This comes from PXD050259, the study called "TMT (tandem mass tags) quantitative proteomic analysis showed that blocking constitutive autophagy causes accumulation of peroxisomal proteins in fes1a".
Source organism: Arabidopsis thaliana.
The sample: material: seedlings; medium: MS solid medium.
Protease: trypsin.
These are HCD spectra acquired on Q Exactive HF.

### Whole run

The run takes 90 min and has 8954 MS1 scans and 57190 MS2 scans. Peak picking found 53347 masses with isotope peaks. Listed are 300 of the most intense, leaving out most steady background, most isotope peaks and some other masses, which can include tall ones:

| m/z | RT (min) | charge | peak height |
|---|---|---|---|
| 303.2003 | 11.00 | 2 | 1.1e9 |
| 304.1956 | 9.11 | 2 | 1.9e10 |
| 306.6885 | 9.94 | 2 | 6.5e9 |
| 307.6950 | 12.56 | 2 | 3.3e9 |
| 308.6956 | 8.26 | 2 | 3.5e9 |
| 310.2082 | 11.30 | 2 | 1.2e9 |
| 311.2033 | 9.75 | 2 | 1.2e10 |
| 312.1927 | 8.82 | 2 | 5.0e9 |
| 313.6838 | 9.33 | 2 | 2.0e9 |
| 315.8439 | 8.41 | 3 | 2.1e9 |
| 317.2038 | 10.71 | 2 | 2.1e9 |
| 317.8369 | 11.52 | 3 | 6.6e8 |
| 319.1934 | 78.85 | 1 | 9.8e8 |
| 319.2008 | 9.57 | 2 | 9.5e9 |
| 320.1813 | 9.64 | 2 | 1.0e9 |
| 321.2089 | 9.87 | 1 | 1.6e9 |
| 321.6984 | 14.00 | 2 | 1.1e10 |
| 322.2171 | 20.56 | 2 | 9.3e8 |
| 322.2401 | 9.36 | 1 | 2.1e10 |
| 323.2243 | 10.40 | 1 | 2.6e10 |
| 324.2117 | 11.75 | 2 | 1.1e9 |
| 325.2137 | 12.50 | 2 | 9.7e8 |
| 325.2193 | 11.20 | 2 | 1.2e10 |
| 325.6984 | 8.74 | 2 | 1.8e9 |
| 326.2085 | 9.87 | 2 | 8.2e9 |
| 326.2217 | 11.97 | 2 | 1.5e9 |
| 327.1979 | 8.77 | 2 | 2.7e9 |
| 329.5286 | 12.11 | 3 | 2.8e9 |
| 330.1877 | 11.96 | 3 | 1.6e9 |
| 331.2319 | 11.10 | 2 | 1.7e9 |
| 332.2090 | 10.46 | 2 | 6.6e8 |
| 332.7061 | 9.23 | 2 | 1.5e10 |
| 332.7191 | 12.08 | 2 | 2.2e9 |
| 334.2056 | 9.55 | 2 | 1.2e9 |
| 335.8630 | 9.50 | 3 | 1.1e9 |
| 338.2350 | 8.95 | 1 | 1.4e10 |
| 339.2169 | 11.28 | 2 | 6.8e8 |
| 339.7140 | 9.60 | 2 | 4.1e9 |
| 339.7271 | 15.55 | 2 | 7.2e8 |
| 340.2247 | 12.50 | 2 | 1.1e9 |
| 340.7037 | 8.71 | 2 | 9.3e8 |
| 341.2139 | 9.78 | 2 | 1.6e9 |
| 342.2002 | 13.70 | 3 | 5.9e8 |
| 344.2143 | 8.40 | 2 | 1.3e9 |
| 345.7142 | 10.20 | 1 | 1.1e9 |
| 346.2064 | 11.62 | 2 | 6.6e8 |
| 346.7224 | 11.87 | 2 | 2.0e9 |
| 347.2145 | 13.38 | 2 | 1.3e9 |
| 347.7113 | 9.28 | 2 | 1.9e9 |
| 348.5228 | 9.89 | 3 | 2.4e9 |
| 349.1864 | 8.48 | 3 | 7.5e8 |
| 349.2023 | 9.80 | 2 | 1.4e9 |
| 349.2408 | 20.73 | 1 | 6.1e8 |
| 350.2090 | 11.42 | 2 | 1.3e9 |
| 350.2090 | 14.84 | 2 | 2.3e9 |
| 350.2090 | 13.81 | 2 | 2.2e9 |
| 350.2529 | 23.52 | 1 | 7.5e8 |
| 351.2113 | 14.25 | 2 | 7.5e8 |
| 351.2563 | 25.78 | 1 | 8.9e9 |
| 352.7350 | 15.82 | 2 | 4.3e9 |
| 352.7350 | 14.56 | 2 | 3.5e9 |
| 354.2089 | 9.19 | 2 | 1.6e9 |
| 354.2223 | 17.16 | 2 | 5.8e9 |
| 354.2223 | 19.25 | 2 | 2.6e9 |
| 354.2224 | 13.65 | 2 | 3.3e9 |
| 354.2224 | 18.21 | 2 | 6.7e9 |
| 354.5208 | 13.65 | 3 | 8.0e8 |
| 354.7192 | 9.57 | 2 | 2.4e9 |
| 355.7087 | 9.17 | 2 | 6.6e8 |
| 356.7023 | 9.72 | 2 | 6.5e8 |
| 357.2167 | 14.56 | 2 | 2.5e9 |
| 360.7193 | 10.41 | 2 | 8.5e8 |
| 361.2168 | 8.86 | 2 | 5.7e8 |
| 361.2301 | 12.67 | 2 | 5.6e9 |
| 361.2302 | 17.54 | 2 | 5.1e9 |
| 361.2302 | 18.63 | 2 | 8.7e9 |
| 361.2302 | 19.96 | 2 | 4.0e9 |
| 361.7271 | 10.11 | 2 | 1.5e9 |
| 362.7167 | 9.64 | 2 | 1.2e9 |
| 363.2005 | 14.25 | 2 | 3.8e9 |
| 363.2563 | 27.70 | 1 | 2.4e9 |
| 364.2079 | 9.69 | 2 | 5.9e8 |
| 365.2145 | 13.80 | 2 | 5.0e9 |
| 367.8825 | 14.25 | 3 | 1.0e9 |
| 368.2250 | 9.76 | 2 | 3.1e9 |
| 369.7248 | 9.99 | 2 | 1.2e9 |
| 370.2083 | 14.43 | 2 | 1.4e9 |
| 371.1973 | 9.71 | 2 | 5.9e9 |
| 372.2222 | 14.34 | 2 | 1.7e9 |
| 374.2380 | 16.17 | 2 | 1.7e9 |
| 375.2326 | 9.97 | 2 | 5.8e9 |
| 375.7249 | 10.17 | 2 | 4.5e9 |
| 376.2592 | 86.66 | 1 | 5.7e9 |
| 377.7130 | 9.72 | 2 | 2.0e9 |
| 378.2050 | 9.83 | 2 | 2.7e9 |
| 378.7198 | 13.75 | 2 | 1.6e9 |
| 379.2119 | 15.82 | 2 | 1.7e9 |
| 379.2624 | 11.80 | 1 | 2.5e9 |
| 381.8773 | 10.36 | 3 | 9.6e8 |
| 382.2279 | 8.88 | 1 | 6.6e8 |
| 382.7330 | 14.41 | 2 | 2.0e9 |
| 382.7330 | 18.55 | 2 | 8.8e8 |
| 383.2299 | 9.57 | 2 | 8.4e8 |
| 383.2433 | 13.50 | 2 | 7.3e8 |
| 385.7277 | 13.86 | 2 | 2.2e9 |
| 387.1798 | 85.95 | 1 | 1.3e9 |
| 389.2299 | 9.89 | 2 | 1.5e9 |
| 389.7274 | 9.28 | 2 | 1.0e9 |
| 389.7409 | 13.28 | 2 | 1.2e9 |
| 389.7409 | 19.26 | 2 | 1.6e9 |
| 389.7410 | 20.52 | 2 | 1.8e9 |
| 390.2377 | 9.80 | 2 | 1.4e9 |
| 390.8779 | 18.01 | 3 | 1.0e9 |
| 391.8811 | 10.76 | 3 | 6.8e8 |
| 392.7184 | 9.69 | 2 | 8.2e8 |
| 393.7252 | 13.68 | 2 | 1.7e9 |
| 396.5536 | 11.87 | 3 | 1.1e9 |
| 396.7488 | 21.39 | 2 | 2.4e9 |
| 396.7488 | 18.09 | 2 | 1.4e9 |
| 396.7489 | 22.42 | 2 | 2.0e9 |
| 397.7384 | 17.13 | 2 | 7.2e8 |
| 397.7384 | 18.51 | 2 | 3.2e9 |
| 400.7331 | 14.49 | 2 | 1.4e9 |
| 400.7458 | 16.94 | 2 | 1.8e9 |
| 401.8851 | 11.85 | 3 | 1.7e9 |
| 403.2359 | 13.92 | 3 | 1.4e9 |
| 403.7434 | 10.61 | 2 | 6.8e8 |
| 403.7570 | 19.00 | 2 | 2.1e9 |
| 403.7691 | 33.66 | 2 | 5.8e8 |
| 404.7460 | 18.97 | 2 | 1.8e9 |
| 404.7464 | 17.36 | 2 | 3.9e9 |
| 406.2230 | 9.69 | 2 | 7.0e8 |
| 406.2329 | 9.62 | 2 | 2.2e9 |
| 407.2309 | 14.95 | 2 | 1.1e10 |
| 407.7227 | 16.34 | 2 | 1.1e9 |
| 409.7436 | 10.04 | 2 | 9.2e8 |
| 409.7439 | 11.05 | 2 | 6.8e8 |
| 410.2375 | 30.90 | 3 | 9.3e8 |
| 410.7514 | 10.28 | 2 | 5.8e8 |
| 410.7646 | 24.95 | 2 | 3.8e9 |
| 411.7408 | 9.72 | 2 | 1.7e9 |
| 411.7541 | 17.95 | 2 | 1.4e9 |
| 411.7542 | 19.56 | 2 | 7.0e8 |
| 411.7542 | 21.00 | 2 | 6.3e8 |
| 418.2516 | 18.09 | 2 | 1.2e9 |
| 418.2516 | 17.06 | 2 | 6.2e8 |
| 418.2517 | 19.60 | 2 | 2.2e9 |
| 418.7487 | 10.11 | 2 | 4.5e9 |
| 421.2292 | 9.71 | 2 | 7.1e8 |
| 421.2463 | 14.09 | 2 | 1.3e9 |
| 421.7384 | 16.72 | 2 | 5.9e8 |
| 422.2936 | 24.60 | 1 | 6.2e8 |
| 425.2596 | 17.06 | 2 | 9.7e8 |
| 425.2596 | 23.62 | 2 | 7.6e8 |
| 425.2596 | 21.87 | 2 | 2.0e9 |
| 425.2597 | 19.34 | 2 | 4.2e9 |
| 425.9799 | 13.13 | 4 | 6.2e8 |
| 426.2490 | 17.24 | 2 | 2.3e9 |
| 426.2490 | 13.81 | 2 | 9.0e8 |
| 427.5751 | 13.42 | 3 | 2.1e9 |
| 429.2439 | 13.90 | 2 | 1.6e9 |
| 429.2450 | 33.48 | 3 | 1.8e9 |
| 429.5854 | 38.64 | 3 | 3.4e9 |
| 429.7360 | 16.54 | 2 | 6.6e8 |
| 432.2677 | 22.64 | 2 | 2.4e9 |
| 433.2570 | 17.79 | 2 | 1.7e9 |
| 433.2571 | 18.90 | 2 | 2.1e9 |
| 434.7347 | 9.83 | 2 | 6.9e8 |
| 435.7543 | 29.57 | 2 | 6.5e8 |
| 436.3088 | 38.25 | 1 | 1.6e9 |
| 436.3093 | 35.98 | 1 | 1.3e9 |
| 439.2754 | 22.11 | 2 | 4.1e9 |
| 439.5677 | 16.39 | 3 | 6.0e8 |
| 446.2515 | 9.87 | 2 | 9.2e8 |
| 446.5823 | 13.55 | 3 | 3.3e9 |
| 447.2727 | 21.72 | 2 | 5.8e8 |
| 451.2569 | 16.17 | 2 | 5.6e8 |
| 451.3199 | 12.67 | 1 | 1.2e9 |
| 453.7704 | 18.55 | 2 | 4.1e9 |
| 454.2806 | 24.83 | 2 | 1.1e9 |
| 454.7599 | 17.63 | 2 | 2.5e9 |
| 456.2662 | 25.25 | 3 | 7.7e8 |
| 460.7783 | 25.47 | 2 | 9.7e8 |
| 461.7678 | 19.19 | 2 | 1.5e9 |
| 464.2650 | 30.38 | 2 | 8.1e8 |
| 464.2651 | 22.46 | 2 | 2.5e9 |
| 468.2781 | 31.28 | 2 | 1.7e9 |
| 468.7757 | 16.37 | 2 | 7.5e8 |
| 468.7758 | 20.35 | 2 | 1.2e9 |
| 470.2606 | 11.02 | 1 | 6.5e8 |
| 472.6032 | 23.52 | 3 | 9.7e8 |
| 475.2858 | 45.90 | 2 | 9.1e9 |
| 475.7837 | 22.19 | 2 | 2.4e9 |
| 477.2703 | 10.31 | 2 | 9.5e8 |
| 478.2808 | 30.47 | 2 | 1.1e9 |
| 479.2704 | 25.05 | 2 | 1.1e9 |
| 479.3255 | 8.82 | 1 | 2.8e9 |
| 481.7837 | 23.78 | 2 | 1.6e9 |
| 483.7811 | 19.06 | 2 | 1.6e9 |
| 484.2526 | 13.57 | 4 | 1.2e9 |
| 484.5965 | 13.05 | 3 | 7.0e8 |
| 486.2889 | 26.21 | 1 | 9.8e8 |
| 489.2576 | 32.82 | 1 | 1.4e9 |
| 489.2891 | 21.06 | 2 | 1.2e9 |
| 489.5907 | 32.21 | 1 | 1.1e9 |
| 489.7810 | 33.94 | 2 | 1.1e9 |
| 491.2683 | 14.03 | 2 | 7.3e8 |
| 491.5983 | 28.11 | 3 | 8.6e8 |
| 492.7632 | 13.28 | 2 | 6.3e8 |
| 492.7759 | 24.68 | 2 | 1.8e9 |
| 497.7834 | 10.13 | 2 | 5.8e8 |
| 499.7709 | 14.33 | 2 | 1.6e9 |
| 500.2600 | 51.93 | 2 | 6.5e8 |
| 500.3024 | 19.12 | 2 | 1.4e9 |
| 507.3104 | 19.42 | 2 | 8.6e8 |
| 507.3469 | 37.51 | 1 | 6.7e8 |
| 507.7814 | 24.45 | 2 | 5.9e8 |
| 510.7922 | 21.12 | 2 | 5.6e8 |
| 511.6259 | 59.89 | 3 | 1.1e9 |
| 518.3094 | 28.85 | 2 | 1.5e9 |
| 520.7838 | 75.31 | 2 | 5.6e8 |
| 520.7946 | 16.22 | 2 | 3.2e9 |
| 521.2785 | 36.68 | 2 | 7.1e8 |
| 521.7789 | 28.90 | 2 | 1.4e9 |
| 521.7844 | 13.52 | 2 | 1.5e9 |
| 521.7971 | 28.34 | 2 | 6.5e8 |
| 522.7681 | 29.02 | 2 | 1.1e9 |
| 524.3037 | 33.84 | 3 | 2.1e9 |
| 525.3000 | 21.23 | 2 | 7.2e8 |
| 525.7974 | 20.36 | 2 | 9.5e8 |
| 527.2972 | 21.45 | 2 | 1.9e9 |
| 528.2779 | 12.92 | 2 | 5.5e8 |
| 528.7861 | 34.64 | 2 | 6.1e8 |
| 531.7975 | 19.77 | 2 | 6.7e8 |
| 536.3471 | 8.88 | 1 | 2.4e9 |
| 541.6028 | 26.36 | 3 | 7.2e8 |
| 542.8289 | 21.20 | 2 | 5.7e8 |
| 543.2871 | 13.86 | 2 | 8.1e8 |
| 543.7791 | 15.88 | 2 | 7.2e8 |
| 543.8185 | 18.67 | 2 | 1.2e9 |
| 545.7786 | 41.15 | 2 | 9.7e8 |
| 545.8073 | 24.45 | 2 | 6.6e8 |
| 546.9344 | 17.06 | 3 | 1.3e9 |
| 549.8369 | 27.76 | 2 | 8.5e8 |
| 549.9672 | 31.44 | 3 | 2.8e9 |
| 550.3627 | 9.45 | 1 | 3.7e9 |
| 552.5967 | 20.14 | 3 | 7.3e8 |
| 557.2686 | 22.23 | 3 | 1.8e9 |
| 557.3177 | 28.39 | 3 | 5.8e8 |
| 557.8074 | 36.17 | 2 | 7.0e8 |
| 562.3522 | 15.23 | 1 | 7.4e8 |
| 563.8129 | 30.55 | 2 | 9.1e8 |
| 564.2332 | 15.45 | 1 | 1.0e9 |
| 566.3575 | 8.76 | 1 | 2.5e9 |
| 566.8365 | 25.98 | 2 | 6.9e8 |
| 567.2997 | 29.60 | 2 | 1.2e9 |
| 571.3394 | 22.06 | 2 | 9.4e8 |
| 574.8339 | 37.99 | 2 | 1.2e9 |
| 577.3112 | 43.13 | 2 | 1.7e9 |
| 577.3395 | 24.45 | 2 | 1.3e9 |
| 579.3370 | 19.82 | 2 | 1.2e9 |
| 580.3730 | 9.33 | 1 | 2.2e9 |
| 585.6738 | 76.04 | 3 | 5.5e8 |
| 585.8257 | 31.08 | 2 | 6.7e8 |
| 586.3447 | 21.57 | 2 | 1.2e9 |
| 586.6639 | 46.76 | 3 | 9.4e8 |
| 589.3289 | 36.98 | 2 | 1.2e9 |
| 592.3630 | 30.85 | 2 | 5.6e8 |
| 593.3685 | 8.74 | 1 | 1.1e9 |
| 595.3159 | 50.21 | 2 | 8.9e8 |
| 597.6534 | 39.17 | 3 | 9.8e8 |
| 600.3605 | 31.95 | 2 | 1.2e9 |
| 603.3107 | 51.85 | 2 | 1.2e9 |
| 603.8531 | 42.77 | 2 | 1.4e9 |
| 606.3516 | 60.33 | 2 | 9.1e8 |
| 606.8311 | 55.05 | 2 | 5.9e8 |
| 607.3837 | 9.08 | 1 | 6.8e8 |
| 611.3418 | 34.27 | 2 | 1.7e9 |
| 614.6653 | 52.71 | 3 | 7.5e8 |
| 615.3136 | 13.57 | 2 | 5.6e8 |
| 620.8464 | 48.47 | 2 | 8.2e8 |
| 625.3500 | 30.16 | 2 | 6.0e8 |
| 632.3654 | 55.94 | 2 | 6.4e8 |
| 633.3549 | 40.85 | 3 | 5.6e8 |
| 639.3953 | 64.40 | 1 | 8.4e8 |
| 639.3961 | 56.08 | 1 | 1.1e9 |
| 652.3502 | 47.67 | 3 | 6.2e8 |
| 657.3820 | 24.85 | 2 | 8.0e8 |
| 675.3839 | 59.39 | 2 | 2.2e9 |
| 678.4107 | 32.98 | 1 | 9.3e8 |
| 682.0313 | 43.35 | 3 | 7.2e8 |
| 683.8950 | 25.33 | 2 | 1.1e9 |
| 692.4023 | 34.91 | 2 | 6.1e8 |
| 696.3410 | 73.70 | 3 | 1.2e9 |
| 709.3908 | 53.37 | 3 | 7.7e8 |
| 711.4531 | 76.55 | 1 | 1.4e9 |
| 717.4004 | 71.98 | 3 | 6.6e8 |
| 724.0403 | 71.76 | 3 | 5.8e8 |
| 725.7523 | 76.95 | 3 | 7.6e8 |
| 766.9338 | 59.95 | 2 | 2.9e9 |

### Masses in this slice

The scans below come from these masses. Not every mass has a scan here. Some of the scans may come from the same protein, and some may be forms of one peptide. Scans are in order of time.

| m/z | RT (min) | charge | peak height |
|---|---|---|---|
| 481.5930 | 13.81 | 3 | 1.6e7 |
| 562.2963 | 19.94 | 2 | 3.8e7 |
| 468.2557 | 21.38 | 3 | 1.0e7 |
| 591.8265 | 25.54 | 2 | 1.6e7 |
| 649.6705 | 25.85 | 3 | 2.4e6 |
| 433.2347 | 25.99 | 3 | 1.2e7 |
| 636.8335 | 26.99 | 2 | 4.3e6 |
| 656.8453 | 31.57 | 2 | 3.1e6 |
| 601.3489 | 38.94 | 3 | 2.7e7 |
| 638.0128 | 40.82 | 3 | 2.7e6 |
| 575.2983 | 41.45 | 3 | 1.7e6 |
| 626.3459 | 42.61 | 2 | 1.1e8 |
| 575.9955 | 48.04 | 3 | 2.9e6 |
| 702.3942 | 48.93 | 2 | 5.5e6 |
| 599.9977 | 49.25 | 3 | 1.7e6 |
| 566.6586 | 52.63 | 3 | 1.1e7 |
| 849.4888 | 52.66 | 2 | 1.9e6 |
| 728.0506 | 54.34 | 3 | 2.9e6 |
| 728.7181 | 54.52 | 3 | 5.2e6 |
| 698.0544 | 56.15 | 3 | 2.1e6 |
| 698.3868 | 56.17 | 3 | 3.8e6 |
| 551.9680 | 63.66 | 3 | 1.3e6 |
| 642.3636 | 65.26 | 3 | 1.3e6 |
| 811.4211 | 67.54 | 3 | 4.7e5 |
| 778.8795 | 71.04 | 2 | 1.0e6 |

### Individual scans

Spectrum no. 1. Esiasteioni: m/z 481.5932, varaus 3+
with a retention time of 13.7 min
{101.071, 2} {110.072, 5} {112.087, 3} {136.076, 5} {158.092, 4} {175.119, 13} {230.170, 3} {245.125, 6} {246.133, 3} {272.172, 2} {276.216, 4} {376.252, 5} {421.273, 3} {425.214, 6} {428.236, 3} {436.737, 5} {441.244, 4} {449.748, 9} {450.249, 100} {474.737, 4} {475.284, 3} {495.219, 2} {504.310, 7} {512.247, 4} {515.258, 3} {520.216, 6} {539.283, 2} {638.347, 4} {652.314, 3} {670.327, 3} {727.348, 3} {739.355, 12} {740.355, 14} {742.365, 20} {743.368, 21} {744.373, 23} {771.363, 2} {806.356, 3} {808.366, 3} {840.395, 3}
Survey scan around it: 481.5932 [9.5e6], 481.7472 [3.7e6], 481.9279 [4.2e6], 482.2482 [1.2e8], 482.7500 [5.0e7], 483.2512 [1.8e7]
Candidate peptides:
1. [TMTpro]-AQVTSHENPR (confident)
Explained peaks:
imm Q	101.071
imm H	110.072
imm R-NH3	112.087
y1-NH3	158.092
y1	175.119
y2	272.172
b1	376.252
b2	504.310
y4	515.258
y5	652.314
y6	739.355
y7	840.395

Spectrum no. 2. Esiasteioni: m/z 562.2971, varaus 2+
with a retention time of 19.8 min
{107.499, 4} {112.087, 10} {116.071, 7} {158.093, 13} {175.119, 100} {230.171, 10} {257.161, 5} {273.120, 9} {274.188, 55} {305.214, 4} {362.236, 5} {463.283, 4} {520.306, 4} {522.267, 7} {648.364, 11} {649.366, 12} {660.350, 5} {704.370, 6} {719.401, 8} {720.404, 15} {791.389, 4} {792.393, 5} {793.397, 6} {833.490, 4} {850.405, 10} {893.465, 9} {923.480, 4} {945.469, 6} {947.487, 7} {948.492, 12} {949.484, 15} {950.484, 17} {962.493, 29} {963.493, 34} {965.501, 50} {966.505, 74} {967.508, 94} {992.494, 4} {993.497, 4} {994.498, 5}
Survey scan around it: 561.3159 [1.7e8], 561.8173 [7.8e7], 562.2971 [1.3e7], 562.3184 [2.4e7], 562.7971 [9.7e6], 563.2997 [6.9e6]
Candidate peptides:
1. [TMTpro]-GC[Carbamidomethyl]VNDVR (fairly confident)
Explained peaks:
imm R-NH3	112.087
y1-NH3	158.093
y1	175.119
y2-NH3	257.161
y2	274.188
tag ion	305.214
b1	362.236
b2	522.267
b5	850.405

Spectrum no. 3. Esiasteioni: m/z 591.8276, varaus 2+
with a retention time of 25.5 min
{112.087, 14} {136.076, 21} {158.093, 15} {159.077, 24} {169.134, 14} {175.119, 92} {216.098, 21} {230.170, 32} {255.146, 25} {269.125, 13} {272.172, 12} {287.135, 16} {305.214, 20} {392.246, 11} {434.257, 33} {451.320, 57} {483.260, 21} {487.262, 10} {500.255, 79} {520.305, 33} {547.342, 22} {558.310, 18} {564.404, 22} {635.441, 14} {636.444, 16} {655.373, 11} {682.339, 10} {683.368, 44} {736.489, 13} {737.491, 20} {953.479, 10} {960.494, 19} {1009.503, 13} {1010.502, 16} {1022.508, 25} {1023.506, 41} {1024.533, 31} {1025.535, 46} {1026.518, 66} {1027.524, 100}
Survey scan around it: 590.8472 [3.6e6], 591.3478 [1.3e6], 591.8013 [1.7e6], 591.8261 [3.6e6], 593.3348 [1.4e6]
Candidate peptides:
1. [TMTpro]-SQYPVER (fairly confident)
Explained peaks:
imm R-NH3	112.087
imm Y	136.076
y1-NH3	158.093
y1	175.119
y2-NH3	287.135
tag ion	305.214
b1	392.246
y4-NH3	483.260
b2	520.305
a3	655.373
b3	683.368

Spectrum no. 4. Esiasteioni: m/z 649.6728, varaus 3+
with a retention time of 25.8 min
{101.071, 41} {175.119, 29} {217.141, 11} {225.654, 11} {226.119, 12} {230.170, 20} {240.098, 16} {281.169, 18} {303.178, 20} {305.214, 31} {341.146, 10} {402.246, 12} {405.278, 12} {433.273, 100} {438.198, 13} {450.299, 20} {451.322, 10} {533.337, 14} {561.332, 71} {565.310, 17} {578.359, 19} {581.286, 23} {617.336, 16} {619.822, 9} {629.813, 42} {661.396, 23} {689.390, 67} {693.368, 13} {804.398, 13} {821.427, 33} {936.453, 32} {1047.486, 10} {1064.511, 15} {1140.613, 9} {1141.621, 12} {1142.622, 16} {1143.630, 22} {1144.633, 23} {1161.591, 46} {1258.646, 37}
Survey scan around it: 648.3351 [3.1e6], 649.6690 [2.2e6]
Candidate peptides:
1. [TMTpro]-QQQPPQDQQYVQR (confident)
Explained peaks:
imm Q	101.071
y1	175.119
int. QP	226.119
y2	303.178
tag ion	305.214
int. PQD	341.146
y3	402.246
a1	405.278
b1	433.273
int. PPQD	438.198
a2	533.337
b2	561.332
y4	565.310
y9 2+	581.286
y10 2+	629.813
a3	661.396
b3	689.390
y5	693.368
y6-NH3	804.398
y6	821.427
y7	936.453
y8-NH3	1047.486
y8	1064.511

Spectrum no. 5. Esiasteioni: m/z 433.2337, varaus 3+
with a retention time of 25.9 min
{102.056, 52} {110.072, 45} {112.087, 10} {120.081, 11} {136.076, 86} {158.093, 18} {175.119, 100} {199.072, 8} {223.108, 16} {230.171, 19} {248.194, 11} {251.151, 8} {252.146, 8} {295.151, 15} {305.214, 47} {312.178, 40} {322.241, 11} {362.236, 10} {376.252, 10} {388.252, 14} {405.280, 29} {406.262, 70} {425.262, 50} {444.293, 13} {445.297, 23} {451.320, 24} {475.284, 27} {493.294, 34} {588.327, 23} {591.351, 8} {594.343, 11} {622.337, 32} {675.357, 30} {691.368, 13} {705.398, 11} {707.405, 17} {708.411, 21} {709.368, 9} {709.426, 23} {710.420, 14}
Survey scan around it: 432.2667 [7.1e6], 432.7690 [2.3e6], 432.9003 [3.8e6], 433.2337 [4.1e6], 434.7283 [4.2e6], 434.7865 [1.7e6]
Candidate peptides:
1. [TMTpro]-TSESYLHR selected as M+1 (confident)
Explained peaks:
imm E	102.056
imm H	110.072
imm R-NH3	112.087
imm Y	136.076
y1-NH3	158.093
y1	175.119
int. LH	251.151
y2-NH3	295.151
tag ion	305.214
y2	312.178
b1	406.262
y3	425.262
b2-H2O	475.284
b2	493.294
y4	588.327
a3	594.343
b3	622.337
y5	675.357
b4	709.368

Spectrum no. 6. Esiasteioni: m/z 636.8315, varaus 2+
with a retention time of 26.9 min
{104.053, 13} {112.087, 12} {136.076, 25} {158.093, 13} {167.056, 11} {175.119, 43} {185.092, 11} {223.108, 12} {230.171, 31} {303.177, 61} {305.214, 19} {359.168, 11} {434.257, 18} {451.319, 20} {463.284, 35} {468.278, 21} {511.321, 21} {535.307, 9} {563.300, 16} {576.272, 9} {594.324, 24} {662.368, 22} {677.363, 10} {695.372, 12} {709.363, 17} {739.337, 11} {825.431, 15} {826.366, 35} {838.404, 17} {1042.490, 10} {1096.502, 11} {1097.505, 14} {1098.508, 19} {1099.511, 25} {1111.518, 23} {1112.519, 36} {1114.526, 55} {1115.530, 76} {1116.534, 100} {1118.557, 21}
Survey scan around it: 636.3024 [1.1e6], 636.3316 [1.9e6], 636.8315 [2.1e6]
Candidate peptides:
1. [TMTpro]-EEVYAGGSR selected as M+1 (confident)
Explained peaks:
imm R-NH3	112.087
imm Y	136.076
y1-NH3	158.093
y1	175.119
tag ion	305.214
y4-NH3	359.168
b1	434.257
a2	535.307
b2	563.300
b3	662.368
y7	709.363
b4	825.431
y8	838.404

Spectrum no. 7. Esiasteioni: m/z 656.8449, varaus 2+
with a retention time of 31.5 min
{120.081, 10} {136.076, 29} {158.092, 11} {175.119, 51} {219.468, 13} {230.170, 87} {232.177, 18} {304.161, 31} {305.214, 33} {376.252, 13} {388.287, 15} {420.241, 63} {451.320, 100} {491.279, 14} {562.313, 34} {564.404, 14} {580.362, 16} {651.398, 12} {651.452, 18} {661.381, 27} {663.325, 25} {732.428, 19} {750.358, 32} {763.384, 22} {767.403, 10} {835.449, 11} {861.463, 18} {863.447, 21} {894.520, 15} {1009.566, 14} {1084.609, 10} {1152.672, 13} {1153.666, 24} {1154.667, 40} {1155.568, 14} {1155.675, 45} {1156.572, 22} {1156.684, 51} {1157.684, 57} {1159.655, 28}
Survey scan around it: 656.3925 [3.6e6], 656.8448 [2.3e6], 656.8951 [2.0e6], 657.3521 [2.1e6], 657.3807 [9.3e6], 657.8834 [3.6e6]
Candidate peptides:
1. [TMTpro]-QNYGIEER (fairly confident)
Explained peaks:
imm Y	136.076
y1-NH3	158.092
y1	175.119
y2	304.161
tag ion	305.214
b4	767.403
b5-NH3	863.447

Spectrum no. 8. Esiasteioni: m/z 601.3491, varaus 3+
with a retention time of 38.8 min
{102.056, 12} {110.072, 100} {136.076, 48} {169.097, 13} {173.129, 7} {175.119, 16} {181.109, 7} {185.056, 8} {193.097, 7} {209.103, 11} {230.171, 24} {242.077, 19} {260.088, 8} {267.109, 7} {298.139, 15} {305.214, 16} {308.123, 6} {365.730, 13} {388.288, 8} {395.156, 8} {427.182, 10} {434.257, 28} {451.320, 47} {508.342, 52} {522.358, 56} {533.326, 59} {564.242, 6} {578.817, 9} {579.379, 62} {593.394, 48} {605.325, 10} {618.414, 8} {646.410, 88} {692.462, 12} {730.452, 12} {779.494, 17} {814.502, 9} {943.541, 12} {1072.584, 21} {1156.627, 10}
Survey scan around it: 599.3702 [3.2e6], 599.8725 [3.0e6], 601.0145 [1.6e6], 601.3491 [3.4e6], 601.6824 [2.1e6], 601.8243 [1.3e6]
Candidate peptides:
1. [TMTpro]-EVIPAEEHAAK[TMTpro] (confident)
Explained peaks:
imm E	102.056
imm H	110.072
int. PA	169.097
int. HA-CO	181.109
int. HA	209.103
int. EH	267.109
int. PAE	298.139
tag ion	305.214
y4 2+	365.730
int. PAEE	427.182
b1	434.257
y1	451.320
y2	522.358
b2	533.326
int. PAEEH	564.242
y8 2+	578.817
y3	593.394
b8 2+	605.325
a3	618.414
b3	646.410
y4	730.452
b5	814.502
b6	943.541
b7	1072.584
y8	1156.627

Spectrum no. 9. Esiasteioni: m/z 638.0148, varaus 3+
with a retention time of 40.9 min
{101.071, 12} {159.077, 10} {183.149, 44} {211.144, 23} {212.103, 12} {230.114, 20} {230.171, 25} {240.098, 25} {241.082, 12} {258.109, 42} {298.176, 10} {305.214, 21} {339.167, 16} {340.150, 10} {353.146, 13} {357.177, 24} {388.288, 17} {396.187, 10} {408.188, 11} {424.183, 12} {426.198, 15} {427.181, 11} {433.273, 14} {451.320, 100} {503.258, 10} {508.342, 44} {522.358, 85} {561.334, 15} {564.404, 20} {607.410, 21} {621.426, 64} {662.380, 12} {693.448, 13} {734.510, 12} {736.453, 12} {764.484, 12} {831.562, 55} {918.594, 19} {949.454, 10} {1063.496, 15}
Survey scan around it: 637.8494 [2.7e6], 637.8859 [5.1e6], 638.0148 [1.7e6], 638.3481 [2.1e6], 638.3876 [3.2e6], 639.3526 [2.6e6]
Candidate peptides:
1. [TMTpro]-QQTGN[Deamidated]DNIEVGK[TMTpro] (fairly confident)
2. [TMTpro]-QQTGNDN[Deamidated]IEVGK[TMTpro] (doubtful)
Explained peaks (best match):
imm Q	101.071
tag ion	305.214
int. NIE-H2O	339.167
int. NIE	357.177
b1	433.273
y1	451.320
y2	508.342
b2	561.334
y3	607.410
b3	662.380
y4	736.453
b6	949.454
b7	1063.496

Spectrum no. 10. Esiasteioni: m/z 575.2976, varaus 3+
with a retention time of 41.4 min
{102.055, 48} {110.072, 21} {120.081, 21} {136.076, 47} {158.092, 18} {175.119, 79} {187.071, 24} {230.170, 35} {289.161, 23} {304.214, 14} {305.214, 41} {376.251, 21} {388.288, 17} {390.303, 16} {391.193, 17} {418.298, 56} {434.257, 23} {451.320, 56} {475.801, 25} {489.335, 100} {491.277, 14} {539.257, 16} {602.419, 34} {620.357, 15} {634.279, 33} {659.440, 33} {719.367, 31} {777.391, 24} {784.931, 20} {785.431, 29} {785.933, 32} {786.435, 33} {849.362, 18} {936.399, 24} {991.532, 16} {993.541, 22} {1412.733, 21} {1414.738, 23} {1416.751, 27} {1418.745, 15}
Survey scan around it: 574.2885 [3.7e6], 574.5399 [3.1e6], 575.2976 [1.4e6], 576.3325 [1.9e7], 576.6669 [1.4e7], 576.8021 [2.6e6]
Candidate peptides:
1. [TMTpro]-LAIGESSQNESER (confident)
Explained peaks:
imm E	102.055
y1-NH3	158.092
y1	175.119
tag ion	305.214
a1	390.303
y3	391.193
b1	418.298
b2	489.335
b3	602.419
y5	634.279
b4	659.440
y7	849.362
y8	936.399

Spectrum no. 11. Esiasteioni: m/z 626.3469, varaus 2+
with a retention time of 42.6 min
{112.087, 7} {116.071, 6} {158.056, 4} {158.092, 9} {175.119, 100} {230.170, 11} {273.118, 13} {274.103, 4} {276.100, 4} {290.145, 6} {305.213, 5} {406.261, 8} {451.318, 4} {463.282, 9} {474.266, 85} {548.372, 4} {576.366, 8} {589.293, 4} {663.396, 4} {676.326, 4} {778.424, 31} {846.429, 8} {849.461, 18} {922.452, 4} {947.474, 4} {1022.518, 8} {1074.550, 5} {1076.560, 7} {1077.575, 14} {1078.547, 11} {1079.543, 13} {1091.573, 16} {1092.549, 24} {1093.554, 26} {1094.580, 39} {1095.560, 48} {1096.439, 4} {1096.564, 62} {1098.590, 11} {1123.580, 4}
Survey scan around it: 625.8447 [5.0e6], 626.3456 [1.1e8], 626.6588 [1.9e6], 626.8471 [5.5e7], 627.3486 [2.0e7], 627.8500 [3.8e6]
Candidate peptides:
1. [TMTpro]-TGLSDAIDR (confident)
Explained peaks:
imm R-NH3	112.087
y1-NH3	158.092
y1	175.119
y2-NH3	273.118
int. SDA	274.103
y2	290.145
tag ion	305.213
b1	406.261
b2	463.282
y4	474.266
a3	548.372
b3	576.366
y5	589.293
b4	663.396
y6	676.326
b5	778.424
y8	846.429
b6	849.461
b8	1077.575

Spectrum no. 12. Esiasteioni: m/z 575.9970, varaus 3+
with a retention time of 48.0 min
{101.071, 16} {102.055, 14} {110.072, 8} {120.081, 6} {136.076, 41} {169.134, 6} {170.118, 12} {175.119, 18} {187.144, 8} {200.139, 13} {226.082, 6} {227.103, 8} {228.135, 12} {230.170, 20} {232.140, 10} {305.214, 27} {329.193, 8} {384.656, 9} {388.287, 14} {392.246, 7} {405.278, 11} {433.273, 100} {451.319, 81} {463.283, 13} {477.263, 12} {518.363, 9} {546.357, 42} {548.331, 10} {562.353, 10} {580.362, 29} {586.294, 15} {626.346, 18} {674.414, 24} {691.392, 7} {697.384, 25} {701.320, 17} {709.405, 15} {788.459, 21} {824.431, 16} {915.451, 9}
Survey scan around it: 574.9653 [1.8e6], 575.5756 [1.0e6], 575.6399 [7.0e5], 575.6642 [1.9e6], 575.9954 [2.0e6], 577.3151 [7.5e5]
Candidate peptides:
1. [TMTpro]-QIQNLDEEK[TMTpro] selected as M+1 (confident)
Explained peaks:
imm Q	101.071
imm E	102.055
int. NL-CO	200.139
int. NL	228.135
tag ion	305.214
a1	405.278
b1	433.273
y1	451.319
a2	518.363
b2	546.357
y2-H2O	562.353
y2	580.362
b3	674.414
y3-H2O	691.392
y3	709.405
b4	788.459
y4	824.431

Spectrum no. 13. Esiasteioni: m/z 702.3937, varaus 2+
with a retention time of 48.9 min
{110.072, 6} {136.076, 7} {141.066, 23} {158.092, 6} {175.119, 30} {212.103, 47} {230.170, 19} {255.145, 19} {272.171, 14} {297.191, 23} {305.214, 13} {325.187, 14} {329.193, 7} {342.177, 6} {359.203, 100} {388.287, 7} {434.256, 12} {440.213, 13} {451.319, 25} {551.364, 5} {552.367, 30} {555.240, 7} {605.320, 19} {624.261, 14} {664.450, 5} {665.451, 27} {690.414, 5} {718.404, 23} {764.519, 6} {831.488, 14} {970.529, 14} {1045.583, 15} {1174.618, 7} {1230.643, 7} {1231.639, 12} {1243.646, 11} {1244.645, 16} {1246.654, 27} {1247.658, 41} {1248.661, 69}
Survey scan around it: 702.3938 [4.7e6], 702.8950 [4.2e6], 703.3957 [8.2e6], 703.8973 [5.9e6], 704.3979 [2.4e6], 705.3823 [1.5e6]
Candidate peptides:
1. [TMTpro]-EGNILVDSPR (confident)
Explained peaks:
y1-NH3	158.092
y1	175.119
y2-NH3	255.145
y2	272.171
tag ion	305.214
y3-NH3	342.177
y3	359.203
b1	434.256
b3	605.320
b4	718.404
b5	831.488
y9	970.529
b7	1045.583

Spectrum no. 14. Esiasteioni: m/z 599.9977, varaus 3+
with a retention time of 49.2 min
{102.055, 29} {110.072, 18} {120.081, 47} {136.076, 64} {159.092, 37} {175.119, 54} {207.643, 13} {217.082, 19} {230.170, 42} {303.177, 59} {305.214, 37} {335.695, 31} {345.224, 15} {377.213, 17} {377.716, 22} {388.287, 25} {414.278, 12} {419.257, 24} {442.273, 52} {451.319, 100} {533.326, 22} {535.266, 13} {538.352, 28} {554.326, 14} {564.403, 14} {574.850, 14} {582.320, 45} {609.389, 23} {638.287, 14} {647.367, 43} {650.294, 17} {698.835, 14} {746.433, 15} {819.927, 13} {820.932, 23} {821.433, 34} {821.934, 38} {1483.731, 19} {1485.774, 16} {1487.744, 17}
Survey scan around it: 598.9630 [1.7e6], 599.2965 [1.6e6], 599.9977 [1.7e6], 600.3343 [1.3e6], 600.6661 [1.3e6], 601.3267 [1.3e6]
Candidate peptides:
1. [TMTpro]-DDDELK[TMTpro]EIGR (fairly confident)
Explained peaks:
imm E	102.055
y1	175.119
tag ion	305.214
y3	345.224
b2	535.266
y7 2+	574.850
b3	650.294

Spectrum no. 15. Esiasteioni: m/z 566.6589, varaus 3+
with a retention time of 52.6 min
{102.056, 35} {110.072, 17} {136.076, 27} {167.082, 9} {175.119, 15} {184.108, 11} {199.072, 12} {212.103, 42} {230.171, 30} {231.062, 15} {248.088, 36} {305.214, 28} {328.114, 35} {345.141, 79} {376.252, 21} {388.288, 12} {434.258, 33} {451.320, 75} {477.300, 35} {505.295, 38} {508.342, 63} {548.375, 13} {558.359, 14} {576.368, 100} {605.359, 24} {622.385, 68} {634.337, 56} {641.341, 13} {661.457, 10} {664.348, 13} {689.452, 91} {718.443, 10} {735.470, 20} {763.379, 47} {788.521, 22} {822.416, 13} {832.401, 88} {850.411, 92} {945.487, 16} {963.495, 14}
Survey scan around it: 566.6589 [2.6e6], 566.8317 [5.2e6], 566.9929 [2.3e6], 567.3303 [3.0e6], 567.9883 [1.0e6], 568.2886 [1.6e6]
Candidate peptides:
1. [TMTpro]-EAEESIINGK[TMTpro] (confident)
Explained peaks:
imm E	102.056
tag ion	305.214
b1	434.258
y1	451.320
a2	477.300
b2	505.295
y2	508.342
y3-NH3	605.359
y3	622.385
b3	634.337
y4-NH3	718.443
y4	735.470
b4	763.379
a5	822.416
b5-H2O	832.401
b5	850.411
b6-H2O	945.487
b6	963.495

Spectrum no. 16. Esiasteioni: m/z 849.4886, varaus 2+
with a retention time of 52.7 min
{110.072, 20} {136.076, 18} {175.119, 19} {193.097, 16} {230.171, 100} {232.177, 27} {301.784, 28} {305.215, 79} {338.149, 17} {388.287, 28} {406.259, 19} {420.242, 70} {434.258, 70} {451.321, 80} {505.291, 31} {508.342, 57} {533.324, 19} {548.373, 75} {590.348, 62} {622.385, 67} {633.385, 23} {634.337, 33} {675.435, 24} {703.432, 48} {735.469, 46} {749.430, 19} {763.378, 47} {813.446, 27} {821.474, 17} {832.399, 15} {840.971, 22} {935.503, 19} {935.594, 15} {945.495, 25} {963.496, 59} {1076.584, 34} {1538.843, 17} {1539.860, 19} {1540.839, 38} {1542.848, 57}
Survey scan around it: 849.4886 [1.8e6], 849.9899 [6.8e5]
Same neutral mass as scan 15, at another charge and at about the same time. Shared peaks include scan 15's b2, b3, b4, b6, y1, y2, y3 and y4.
Candidate peptides:
1. [TMTpro]-EAEESIINGK[TMTpro] (fairly confident)
Explained peaks:
tag ion	305.215
a1	406.259
b1	434.258
y1	451.321
b2	505.291
y2	508.342
y3	622.385
b3	634.337
y4	735.469
b4	763.378
b5-H2O	832.399
parent-NH3 2+	840.971
a6	935.503
y6	935.594
b6	963.496
b7	1076.584

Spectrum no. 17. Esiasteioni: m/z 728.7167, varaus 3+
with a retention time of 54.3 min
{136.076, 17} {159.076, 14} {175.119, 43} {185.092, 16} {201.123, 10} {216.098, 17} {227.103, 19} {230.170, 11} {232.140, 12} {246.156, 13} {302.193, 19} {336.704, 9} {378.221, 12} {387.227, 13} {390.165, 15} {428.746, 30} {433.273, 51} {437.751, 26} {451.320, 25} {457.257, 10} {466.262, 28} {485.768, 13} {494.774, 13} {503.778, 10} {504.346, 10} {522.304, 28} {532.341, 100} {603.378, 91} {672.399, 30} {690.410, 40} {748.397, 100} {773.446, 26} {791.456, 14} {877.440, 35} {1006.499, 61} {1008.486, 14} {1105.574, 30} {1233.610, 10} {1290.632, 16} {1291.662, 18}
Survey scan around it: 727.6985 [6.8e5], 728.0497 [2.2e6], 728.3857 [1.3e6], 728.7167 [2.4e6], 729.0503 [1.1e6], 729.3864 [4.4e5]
Candidate peptides:
1. [TMTpro]-GAVASTTGGAVEEPEYLAR selected as M+2 (confident)
Explained peaks:
imm Y	136.076
int. AS	159.076
y1	175.119
int. TGG	216.098
int. EP	227.103
y2	246.156
int. PEY	390.165
b2	433.273
a3	504.346
y4	522.304
b3	532.341
b4	603.378
b5-H2O	672.399
b5	690.410
y6	748.397
b6-H2O	773.446
b6	791.456
y7	877.440
y11	1233.610
y12	1290.632

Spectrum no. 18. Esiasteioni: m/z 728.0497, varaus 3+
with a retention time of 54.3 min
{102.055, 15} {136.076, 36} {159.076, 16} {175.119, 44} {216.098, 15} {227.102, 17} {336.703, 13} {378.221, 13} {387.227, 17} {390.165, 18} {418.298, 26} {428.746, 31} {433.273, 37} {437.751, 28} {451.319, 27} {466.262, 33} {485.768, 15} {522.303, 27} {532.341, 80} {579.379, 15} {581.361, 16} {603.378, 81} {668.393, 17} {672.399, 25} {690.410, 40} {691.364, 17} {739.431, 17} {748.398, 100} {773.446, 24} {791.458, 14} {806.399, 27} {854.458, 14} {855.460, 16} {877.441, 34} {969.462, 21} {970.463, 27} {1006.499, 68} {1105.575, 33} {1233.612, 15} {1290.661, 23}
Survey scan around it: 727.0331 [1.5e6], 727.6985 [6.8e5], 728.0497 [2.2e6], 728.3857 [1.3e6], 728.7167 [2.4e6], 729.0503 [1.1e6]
Candidate peptides:
1. [TMTpro]-GAVASTTGGAVEEPEYLAR (confident)
Explained peaks:
imm E	102.055
imm Y	136.076
int. AS	159.076
y1	175.119
int. TGG	216.098
int. EP	227.102
int. PEY	390.165
b2	433.273
y4	522.303
b3	532.341
b4	603.378
b5-H2O	672.399
b5	690.410
y6	748.398
b6-H2O	773.446
b6	791.458
y7	877.441
y11	1233.612

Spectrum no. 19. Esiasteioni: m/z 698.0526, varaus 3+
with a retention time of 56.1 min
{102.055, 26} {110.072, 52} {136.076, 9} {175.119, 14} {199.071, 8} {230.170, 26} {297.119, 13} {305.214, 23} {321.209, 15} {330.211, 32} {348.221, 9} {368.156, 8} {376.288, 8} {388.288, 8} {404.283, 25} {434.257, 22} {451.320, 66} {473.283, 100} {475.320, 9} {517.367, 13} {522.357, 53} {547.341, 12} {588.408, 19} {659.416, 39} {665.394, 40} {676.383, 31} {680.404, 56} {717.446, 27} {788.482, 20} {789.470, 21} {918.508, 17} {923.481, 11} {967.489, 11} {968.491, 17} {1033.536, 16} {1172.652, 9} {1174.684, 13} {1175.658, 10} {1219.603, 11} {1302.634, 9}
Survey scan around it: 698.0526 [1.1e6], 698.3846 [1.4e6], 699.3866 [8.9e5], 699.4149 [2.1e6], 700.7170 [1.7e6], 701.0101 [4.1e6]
Candidate peptides:
1. [TMTpro]-EIELEDGETIHAK[TMTpro] (confident)
Explained peaks:
imm E	102.055
imm H	110.072
tag ion	305.214
y3 2+	330.211
b1	434.257
y1	451.320
y2	522.357
b2	547.341
y3	659.416
b3	676.383
b4	789.470
b5	918.508
b6	1033.536
b8	1219.603
b9-H2O	1302.634

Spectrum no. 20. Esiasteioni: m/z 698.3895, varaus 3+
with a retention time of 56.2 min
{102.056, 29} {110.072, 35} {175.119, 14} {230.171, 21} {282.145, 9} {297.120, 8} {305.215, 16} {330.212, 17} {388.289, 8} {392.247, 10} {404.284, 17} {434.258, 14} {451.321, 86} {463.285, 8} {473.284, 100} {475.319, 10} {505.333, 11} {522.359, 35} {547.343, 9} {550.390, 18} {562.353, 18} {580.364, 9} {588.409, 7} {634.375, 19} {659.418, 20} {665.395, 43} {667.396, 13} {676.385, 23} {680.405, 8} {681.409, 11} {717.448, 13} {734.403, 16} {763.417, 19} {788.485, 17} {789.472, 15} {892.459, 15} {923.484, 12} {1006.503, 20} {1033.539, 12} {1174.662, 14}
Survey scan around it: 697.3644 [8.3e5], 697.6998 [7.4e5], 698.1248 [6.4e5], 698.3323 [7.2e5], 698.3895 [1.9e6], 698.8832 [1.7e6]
Candidate peptides:
1. [TMTpro]-EIELEDGETIHAK[TMTpro] selected as M+1 (confident)
Explained peaks:
imm E	102.056
imm H	110.072
tag ion	305.215
y3 2+	330.212
b1	434.258
y1	451.321
y2-NH3	505.333
y2	522.359
b2	547.343
y3	659.418
b3	676.385
b4	789.472
b6	1033.539

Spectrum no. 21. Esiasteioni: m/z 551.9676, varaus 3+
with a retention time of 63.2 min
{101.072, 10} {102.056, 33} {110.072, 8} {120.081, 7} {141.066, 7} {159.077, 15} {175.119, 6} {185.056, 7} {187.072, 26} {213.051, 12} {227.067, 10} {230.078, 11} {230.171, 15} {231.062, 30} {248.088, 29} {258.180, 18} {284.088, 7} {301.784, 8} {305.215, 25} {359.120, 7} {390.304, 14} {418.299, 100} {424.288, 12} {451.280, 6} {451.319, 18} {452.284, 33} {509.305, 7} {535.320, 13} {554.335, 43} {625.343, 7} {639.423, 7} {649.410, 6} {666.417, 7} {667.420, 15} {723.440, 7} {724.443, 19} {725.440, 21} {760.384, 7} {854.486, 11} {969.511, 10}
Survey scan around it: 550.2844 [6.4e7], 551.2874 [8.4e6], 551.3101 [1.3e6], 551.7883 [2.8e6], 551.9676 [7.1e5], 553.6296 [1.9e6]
Candidate peptides:
1. [TMTpro]-DGPGEAVVHALER (fairly confident)
Explained peaks:
imm E	102.056
imm H	110.072
y1	175.119
tag ion	305.215
y5	625.343
b5	760.384

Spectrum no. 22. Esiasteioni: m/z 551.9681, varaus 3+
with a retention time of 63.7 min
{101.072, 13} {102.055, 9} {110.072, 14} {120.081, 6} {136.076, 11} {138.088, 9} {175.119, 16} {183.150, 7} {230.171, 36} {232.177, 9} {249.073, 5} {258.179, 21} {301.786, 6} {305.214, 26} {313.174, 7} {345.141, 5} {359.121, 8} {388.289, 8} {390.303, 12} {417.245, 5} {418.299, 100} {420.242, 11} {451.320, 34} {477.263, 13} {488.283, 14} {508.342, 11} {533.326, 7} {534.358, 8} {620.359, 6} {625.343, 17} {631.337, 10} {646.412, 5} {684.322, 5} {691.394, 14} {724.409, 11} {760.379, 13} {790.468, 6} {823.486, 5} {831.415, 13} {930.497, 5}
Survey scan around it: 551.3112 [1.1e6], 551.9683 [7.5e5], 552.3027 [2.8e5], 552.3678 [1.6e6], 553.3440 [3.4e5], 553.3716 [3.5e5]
The same precursor as scan 21. Recurring here: scan 21's b5, y1 and y5.
Candidate peptides:
1. [TMTpro]-DGPGEAVVHALER (confident)
Explained peaks:
imm E	102.055
imm H	110.072
y1	175.119
tag ion	305.214
y5 2+	313.174
y3	417.245
b1	420.242
b2	477.263
y4	488.283
y5	625.343
b4	631.337
y6	724.409
b5	760.379
y7	823.486
b6	831.415

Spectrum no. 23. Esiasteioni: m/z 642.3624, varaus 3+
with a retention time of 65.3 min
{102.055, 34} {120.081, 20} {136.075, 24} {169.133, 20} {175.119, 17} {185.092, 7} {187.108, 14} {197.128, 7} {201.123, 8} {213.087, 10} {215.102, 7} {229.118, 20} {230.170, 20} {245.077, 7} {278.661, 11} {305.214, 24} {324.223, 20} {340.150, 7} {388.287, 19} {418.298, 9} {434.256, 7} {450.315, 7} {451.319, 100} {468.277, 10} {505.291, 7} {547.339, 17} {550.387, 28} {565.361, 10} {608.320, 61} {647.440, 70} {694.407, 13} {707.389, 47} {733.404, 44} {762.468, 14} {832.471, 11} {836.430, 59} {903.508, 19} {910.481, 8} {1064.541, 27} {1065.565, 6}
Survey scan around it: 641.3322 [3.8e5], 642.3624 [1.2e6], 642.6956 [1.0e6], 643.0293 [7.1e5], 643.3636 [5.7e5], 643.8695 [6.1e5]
Candidate peptides:
1. [TMTpro]-SSEVELDVDPVK[TMTpro] (confident)
Explained peaks:
imm E	102.055
int. PV-CO	169.133
int. DP-CO	185.092
int. DV-CO	187.108
int. PV	197.128
int. EV-CO	201.123
int. DP	213.087
int. DV	215.102
int. EV	229.118
tag ion	305.214
y3 2+	324.223
y1	451.319
y2	550.387
b3	608.320
y3	647.440
b4	707.389
y4	762.468
b5	836.430
b7	1064.541
Apparently also in the isolation window: [TMTpro]-EALDVAITDENK[TMTpro] (3+, m/z 642.69): b2 505.291, y2 565.361, y3 694.407, b4 733.404, b5 832.471, b6 903.508, y5 910.481

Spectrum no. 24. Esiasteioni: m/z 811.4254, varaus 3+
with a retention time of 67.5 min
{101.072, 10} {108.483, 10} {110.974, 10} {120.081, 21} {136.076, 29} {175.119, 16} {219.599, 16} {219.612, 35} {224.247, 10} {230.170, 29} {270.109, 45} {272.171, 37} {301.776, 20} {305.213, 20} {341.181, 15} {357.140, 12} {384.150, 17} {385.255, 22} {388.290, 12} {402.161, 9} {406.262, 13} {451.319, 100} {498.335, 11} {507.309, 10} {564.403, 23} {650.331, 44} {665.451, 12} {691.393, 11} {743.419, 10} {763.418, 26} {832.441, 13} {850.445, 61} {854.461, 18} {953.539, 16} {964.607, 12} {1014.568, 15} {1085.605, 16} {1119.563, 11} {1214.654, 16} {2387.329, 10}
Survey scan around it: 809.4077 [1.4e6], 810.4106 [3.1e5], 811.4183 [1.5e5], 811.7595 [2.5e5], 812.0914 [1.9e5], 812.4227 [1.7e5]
Candidate peptides:
1. [TMTpro]-TEDISPGDVEATTGQEIIPR (fairly confident)
Explained peaks:
imm Q	101.072
y1	175.119
int. PGD	270.109
y2	272.171
tag ion	305.213
int. SPGD	357.140
y3	385.255
b1	406.262
y4	498.335
a2	507.309
b3	650.331
b4	763.418
b5-H2O	832.441
b5	850.445
y9	1014.568
y10	1085.605
b8	1119.563
y11	1214.654

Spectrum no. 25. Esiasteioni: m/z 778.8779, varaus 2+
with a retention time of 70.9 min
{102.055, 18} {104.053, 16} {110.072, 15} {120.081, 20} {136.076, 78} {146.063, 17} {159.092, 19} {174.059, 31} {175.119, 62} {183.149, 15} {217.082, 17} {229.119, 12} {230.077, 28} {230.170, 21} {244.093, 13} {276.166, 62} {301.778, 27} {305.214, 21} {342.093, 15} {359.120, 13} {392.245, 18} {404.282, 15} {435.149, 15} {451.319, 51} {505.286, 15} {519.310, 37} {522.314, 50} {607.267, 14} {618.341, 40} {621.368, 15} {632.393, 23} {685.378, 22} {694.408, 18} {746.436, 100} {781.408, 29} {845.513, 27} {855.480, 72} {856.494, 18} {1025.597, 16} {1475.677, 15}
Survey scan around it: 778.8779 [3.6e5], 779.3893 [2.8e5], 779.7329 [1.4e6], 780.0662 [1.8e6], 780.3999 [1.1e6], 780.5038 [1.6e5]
Candidate peptides:
1. [Acetyl]-MDNEGIGLYPLHR (confident)
Explained peaks:
imm E	102.055
imm M	104.053
imm H	110.072
imm Y	136.076
a1	146.063
b1	174.059
y1	175.119
int. DNE	359.120
y4-NH3	505.286
y4	522.314
y5	685.378
y7	855.480
y9	1025.597

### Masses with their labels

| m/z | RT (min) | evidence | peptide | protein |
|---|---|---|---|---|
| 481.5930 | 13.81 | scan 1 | [TMTpro]-AQVTSHENPR | Metallo-beta-lactamase domain-containing protein (A0A5S9XYR1) |
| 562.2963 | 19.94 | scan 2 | [TMTpro]-GC[Carbamidomethyl]VNDVR | AMC4 (or a close relative) |
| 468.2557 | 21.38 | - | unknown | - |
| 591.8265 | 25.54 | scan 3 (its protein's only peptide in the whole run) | [TMTpro]-SQYPVER | KIN10 (rests on one peptide) |
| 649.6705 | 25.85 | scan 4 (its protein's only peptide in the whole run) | [TMTpro]-QQQPPQDQQYVQR | RH12 (rests on one peptide) |
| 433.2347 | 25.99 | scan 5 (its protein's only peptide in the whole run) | [TMTpro]-TSESYLHR selected as M+1 | RH12 (or a close relative) (rests on one peptide) |
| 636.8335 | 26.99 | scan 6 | [TMTpro]-EEVYAGGSR selected as M+1 | AMC4 |
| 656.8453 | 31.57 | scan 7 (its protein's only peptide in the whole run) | [TMTpro]-QNYGIEER | AHA3 (rests on one peptide) |
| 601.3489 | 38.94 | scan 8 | [TMTpro]-EVIPAEEHAAK[TMTpro] | Carboxyvinyl-carboxyphosphonate phosphorylmutase, chloroplastic (A0A5S9VFC2) |
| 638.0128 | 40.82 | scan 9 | [TMTpro]-QQTGN[Deamidated]DNIEVGK[TMTpro] (site uncertain) | AMC4 |
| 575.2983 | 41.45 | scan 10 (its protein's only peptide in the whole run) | [TMTpro]-LAIGESSQNESER | tRNA-dihydrouridine(47) synthase [NAD(P)(+)] (A0A7G2F6Y0) (rests on one peptide) |
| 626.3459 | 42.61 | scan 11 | [TMTpro]-TGLSDAIDR | Carboxyvinyl-carboxyphosphonate phosphorylmutase, chloroplastic (A0A5S9VFC2) |
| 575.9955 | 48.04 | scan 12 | [TMTpro]-QIQNLDEEK[TMTpro] selected as M+1 | GRV2 |
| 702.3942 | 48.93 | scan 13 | [TMTpro]-EGNILVDSPR | Metallo-beta-lactamase domain-containing protein (A0A5S9XYR1) |
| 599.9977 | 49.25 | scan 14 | [TMTpro]-DDDELK[TMTpro]EIGR | Carboxyvinyl-carboxyphosphonate phosphorylmutase, chloroplastic (A0A5S9VFC2) |
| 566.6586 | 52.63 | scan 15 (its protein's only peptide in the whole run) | [TMTpro]-EAEESIINGK[TMTpro] | Eukaryotic translation initiation factor 3 subunit M (A0A7G2F7U5) (rests on one peptide) |
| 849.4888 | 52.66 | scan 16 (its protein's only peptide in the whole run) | [TMTpro]-EAEESIINGK[TMTpro] | Eukaryotic translation initiation factor 3 subunit M (A0A7G2F7U5) (rests on one peptide) |
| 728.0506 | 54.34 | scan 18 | [TMTpro]-GAVASTTGGAVEEPEYLAR | GRV2 |
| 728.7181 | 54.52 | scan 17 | [TMTpro]-GAVASTTGGAVEEPEYLAR selected as M+2 | GRV2 |
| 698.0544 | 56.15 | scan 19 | [TMTpro]-EIELEDGETIHAK[TMTpro] | AMC4 |
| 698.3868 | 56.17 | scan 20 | [TMTpro]-EIELEDGETIHAK[TMTpro] selected as M+1 | AMC4 |
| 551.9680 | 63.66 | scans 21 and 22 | [TMTpro]-DGPGEAVVHALER | GRV2 |
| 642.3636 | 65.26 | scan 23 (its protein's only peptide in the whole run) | [TMTpro]-SSEVELDVDPVK[TMTpro] | Cytochrome C oxidase subunit (A0A1P8AZJ4) (rests on one peptide) |
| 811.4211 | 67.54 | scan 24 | [TMTpro]-TEDISPGDVEATTGQEIIPR | GRV2 |
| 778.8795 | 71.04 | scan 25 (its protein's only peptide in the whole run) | [Acetyl]-MDNEGIGLYPLHR | PGM (rests on one peptide) |

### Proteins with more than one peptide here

- Scans 1 and 13: 2 peptides of Metallo-beta-lactamase domain-containing protein (At4g33540, A0A5S9XYR1). These scans cover residues 47-56 and 170-179 of its 355 residues.
- Scans 2, 6, 9, 19 and 20: 4 peptides of Metacaspase-4 (AMC4, O64517). These scans cover residues 21-27, 211-223, 238-249 and 321-329 of its 418 residues. 1 of the peptides could also come from a close relative.
- Scans 4 and 5: 2 peptides of DEAD-box ATP-dependent RNA helicase 12 (RH12, Q9M2E0). These scans cover residues 30-42 and 441-448 of its 498 residues. 1 of the peptides could also come from a close relative.
- Scans 8, 11 and 14: 3 peptides of Carboxyvinyl-carboxyphosphonate phosphorylmutase, chloroplastic (AN1_LOCUS2281, A0A5S9VFC2). These scans cover residues 170-180, 208-216 and 235-244 of its 343 residues.
- Scans 12, 17, 18, 21, 22 and 24: 4 peptides of DnaJ homolog subfamily C GRV2 (GRV2, F4IVL6). These scans cover residues 7-25, 947-966, 1534-1542 and 2175-2187 of its 2554 residues.